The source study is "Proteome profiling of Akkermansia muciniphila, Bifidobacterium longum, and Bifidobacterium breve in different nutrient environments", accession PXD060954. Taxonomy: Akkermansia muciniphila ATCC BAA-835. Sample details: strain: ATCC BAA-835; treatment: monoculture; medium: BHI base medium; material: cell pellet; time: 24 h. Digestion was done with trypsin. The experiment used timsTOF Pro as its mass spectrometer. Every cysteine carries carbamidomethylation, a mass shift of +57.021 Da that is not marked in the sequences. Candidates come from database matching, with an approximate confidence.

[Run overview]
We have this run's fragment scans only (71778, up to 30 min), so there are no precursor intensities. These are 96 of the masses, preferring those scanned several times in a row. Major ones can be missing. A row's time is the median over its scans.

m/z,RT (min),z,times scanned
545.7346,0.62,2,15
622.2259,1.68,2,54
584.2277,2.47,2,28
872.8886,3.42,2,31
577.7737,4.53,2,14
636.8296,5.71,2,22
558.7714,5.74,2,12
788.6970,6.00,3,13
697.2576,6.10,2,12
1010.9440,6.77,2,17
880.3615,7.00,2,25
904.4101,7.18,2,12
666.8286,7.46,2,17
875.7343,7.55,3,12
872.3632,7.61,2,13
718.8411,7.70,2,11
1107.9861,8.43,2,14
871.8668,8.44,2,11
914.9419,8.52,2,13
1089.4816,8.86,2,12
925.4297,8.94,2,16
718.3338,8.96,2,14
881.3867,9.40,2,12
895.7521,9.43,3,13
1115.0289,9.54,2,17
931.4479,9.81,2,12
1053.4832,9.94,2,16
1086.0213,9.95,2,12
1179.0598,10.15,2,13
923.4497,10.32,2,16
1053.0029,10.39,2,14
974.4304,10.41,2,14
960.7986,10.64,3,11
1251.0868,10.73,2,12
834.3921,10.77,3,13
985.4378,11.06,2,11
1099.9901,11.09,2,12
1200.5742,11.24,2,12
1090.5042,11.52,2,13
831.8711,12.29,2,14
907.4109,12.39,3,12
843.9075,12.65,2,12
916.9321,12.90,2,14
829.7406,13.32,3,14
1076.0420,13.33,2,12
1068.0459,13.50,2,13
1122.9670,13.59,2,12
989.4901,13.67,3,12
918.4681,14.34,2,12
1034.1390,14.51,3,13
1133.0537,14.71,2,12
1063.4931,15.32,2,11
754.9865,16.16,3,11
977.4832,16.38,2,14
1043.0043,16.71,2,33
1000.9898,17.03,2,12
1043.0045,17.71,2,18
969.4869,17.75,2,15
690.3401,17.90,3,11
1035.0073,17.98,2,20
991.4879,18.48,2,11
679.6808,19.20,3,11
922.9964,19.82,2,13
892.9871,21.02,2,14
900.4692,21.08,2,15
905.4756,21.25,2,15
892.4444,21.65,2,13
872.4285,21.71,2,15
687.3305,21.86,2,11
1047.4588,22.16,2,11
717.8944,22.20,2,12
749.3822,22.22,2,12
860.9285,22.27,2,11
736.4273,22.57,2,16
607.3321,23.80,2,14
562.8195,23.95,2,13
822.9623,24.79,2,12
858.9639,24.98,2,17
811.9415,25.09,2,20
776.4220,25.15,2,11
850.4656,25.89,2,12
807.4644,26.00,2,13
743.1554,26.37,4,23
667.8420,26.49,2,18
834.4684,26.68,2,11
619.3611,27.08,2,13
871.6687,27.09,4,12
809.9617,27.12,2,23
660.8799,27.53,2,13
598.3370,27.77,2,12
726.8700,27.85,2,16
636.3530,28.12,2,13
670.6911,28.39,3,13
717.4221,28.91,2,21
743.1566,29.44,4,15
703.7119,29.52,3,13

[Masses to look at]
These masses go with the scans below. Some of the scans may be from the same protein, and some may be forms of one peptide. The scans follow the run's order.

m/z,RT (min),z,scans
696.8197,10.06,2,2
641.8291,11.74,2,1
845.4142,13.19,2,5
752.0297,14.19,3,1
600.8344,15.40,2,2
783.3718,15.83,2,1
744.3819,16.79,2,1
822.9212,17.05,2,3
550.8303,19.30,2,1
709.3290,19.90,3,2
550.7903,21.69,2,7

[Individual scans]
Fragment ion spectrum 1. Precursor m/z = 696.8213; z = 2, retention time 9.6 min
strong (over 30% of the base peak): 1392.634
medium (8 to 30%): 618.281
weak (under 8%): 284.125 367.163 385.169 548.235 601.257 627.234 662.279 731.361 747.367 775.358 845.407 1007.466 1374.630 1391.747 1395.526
Putative peptide: PGETYNIGGNNEK, probability 90%
Peak assignments: prec (1392.634), y6 (618.281), b7 (775.358), y7 (731.361), y8 (845.407), b6 (662.279), b4 (385.169), b5 (548.235), b3 (284.125), y6-NH3 (601.257), b4-H2O (367.163), a7 (747.367)

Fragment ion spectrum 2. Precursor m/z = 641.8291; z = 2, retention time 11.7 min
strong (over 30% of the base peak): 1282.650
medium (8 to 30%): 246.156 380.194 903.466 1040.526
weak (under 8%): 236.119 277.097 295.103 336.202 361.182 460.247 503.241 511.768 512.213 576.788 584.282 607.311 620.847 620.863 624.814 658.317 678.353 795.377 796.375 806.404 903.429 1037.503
Putative peptide: IEHPQAFVDAR, probability 99%
Peak assignments: prec (1282.650), y8 (903.466), y9 (1040.526), b3 (380.194), y2 (246.156), y6 (678.353), b9 (1037.503), y3 (361.182), y7 (806.404), y5 (607.311), y9-H2O++ (511.768), internal PQAFVD (658.317), y4 (460.247)

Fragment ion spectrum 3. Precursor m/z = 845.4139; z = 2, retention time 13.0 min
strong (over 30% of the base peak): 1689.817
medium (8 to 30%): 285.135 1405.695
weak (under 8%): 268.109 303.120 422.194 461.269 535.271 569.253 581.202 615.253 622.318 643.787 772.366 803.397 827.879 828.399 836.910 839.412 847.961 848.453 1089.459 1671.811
Putative peptide: FHHISTDEVYGSLGK, probability 99%
Peak assignments: prec (1689.817), y13 (1405.695), b2 (285.135), b3 (422.194), b4 (535.271), b14++ (772.366), b11++ (643.787), y5 (461.269), b5 (622.318), prec-NH3++ (836.910)

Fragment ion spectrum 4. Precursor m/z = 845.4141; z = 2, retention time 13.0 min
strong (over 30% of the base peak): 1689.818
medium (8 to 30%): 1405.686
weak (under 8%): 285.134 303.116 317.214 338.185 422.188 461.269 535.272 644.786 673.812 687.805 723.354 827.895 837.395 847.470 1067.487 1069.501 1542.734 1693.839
The same precursor as scan 3 and at about the same time. The peaks in common include scan 3's b2, b3, b4, y5 and y13.
Putative peptide: FHHISTDEVYGSLGK, probability 99%
Peak assignments: prec (1689.818), y13 (1405.686), b2 (285.134), b3 (422.188), b4 (535.272), y14 (1542.734), b6 (723.354), y5 (461.269), y3 (317.214)

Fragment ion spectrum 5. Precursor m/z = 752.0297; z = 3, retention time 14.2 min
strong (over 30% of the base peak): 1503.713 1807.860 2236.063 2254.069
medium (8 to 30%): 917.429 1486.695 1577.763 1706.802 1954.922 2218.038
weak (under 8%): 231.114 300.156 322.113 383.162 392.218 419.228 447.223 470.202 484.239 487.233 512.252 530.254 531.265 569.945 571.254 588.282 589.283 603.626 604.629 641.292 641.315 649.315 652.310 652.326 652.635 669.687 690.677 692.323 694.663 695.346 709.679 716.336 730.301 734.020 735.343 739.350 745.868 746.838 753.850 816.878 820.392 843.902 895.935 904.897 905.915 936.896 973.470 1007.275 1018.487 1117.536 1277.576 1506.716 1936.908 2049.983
Putative peptide: EGLFTESTPYRPHSPYSASK, probability 99%
Peak assignments: prec (2254.069), y16 (1807.860), y17 (1954.922), y14 (1577.763), y15 (1706.802), y12++ (695.346), b3 (300.156), y18-H2O (2049.983), y17-H2O (1936.908), a4 (419.228), y13++ (745.868), y17+++ (652.310), b4 (447.223), y7 (739.350), b11++ (641.315), y9++ (487.233), y6 (652.326), b5-H2O (530.254), y4 (392.218), y9 (973.470)
Likely also present: QVCVTPGAPGFEDK, charge 2, m/z 752.86; its peaks: b5 (588.282), y6 (692.323), y9 (917.429), y12 (1277.576)

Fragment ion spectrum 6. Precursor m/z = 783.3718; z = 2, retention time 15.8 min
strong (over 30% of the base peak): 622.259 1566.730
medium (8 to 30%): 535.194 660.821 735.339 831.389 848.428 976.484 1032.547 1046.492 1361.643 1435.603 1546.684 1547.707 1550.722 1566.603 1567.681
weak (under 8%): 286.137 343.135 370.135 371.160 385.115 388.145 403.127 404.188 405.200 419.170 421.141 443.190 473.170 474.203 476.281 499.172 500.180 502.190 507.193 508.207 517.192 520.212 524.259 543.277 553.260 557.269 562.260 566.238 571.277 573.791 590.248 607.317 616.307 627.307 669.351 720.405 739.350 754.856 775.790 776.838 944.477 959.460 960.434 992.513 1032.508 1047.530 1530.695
Putative peptide: GFAGADAQLIGCETR, probability 99%
Peak assignments: y5 (622.259), y6 (735.339), y7 (848.428), b9 (831.389), y8 (976.484), y13 (1361.643), y3 (405.200), y14++ (754.856), b10 (944.477), y9 (1047.530), b7 (590.248), b5 (404.188), y8-NH3 (959.460), a7 (562.260), y9++ (524.259)

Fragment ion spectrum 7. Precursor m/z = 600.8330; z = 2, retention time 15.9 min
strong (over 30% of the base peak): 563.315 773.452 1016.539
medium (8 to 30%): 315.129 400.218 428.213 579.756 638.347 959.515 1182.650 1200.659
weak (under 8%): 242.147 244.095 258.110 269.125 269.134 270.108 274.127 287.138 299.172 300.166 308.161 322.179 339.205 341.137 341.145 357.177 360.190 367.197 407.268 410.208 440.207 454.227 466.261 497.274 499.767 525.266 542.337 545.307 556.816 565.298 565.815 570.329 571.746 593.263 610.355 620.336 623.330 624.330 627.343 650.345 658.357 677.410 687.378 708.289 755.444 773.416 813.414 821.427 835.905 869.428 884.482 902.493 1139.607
Putative peptide: ALGGEPIPVYGK, probability 99%
Peak assignments: y7 (773.452), y5 (563.315), y10 (1016.539), b5 (428.213), prec (1200.659), a5 (400.218), y9 (959.515), b7 (638.347), y3 (367.197), b7-H2O (620.336), y8 (902.493), b6 (525.266), internal LGGE (357.177), b5-H2O (410.208), b4 (299.172), a7 (610.355), y4 (466.261), internal PIPVY (570.329), internal PVY (360.190), y10-H2O++ (499.767), b3 (242.147), internal GGEP (341.145), internal PIPVYG (627.343), y8-H2O (884.482)

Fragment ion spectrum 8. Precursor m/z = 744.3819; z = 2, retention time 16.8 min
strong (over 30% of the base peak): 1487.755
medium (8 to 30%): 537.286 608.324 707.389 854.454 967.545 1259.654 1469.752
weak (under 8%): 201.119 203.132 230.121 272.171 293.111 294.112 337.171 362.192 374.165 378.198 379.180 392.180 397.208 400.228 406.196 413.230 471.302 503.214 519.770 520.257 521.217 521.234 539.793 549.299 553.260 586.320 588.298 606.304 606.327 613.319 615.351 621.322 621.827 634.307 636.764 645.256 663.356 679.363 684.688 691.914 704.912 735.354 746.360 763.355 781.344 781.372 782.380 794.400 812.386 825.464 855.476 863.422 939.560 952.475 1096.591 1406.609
Putative peptide: EVYEIFVAHGAPR, probability 99%
Peak assignments: prec (1487.755), y8 (854.454), y11 (1259.654), y7 (707.389), y9 (967.545), y6 (608.324), y5 (537.286), b3 (392.180), y4 (400.228), b4 (521.217), y10 (1096.591), b4-H2O (503.214), y5-NH3 (520.257), b3-H2O (374.165), y2 (272.171), b6 (781.372), internal YEIF (553.260), internal YEI (406.196), b5 (634.307), y11-H2O++ iso1 (621.827), y11-H2O++ (621.322), b6-H2O (763.355), y10-H2O++ (539.793)

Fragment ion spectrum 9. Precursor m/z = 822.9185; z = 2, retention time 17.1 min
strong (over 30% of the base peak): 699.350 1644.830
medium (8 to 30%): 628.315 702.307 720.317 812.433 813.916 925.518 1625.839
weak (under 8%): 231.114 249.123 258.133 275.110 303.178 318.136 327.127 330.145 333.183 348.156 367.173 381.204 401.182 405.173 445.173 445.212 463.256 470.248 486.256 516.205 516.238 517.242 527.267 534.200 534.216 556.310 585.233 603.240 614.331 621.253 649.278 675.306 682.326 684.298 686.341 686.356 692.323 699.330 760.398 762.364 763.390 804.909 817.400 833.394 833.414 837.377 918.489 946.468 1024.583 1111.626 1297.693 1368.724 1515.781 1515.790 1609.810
Putative peptide: EFAADSVLLATGHSAR, probability 99%
Peak assignments: prec (1644.830), y7 (699.350), y8 (812.433), y6 (628.315), y9 (925.518), prec-H2O++ (813.916), b7 (720.317), b7-H2O (702.307), b5 (534.216), y14 (1368.724), b6-H2O (603.240), a7 (692.323), y13 (1297.693), b6 (621.253), a2 (249.123), b3-H2O (330.145), b8 (833.394), b3 (348.156), y5 (527.267), y11 (1111.626), y15 (1515.790), y10 (1024.583), internal FAAD (405.173), b4-H2O (401.182), y9++ (463.256), b5-H2O (516.205), y11++ (556.310), y4 (470.248), internal ATGH (367.173), y7-NH3 (682.326), y3 (333.183)

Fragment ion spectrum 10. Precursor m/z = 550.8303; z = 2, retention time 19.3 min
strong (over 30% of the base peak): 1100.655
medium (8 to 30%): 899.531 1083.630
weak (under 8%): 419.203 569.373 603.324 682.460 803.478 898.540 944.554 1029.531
Putative peptide: RFDLAPILR, probability 90%
Peak assignments: prec (1100.655), y6 (682.460), b5 (603.324), b3 (419.203), y5 (569.373), y8 (944.554)

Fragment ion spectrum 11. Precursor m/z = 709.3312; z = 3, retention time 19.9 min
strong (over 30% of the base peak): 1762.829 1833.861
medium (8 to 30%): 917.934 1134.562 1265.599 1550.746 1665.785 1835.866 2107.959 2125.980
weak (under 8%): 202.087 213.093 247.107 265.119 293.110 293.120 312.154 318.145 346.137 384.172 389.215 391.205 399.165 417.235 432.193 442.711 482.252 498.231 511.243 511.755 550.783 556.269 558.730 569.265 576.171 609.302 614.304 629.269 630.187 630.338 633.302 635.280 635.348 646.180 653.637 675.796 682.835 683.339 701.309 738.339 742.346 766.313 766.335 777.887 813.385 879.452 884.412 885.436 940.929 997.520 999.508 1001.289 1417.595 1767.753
Putative peptide: EYAPDWVMHLAAESHVDR, probability 98%
Peak assignments: y15 (1762.829), y16 (1833.861), y13 (1550.746), y11 (1265.599), y10 (1134.562), y14 (1665.785), a2 (265.119), y8 (884.412), y7 (813.385), b2 (293.110), internal PDWVMH (766.335), internal PDWV (498.231), y11++ (633.302), b3-H2O (346.137), y8++ (442.711), internal PDWVM (629.269), y6 (742.346), y12++ iso1 (683.339), y12++ (682.835), internal PDW (399.165), y3 (389.215)

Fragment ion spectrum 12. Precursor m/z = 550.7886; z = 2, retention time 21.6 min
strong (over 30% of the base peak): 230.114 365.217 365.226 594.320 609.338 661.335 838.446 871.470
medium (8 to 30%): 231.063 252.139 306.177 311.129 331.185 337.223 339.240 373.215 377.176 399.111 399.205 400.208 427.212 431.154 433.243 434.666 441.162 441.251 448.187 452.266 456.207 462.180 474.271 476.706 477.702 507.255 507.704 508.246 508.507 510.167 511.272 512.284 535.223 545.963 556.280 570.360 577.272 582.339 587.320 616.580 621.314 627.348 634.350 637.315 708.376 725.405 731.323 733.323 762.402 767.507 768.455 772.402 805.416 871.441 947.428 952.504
Putative peptide: unknown

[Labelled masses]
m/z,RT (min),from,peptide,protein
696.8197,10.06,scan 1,PGETYNIGGNNEK,"dTDP-glucose 4,6-dehydratase (B2UMA4)"
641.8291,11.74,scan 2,IEHPQAFVDAR,FAD dependent oxidoreductase (B2ULR7)
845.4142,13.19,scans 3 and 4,FHHISTDEVYGSLGK,"dTDP-glucose 4,6-dehydratase (B2UMA4)"
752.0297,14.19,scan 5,EGLFTESTPYRPHSPYSASK,"dTDP-glucose 4,6-dehydratase (B2UMA4)"
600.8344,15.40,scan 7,ALGGEPIPVYGK,"dTDP-glucose 4,6-dehydratase (B2UMA4)"
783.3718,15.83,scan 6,GFAGADAQLIGCETR,FAD dependent oxidoreductase (B2ULR7)
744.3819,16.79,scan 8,EVYEIFVAHGAPR,FAD dependent oxidoreductase (B2ULR7)
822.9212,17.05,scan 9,EFAADSVLLATGHSAR,FAD dependent oxidoreductase (B2ULR7)
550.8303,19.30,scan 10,RFDLAPILR,FAD dependent oxidoreductase (B2ULR7)
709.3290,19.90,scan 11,EYAPDWVMHLAAESHVDR,"dTDP-glucose 4,6-dehydratase (B2UMA4)"
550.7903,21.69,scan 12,unlabelled,-

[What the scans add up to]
- Scans 1, 3, 4, 5, 7 and 11: 5 peptides of dTDP-glucose 4,6-dehydratase (Amuc_0209, B2UMA4). These scans cover residues 70-87, 127-161, 205-216 and 242-254 of its 350 residues.
- Scans 2, 6, 8, 9 and 10: 5 peptides of FAD dependent oxidoreductase (Amuc_0116, B2ULR7). These scans cover residues 126-134, 171-183, 244-259, 283-293 and 461-475 of its 530 residues.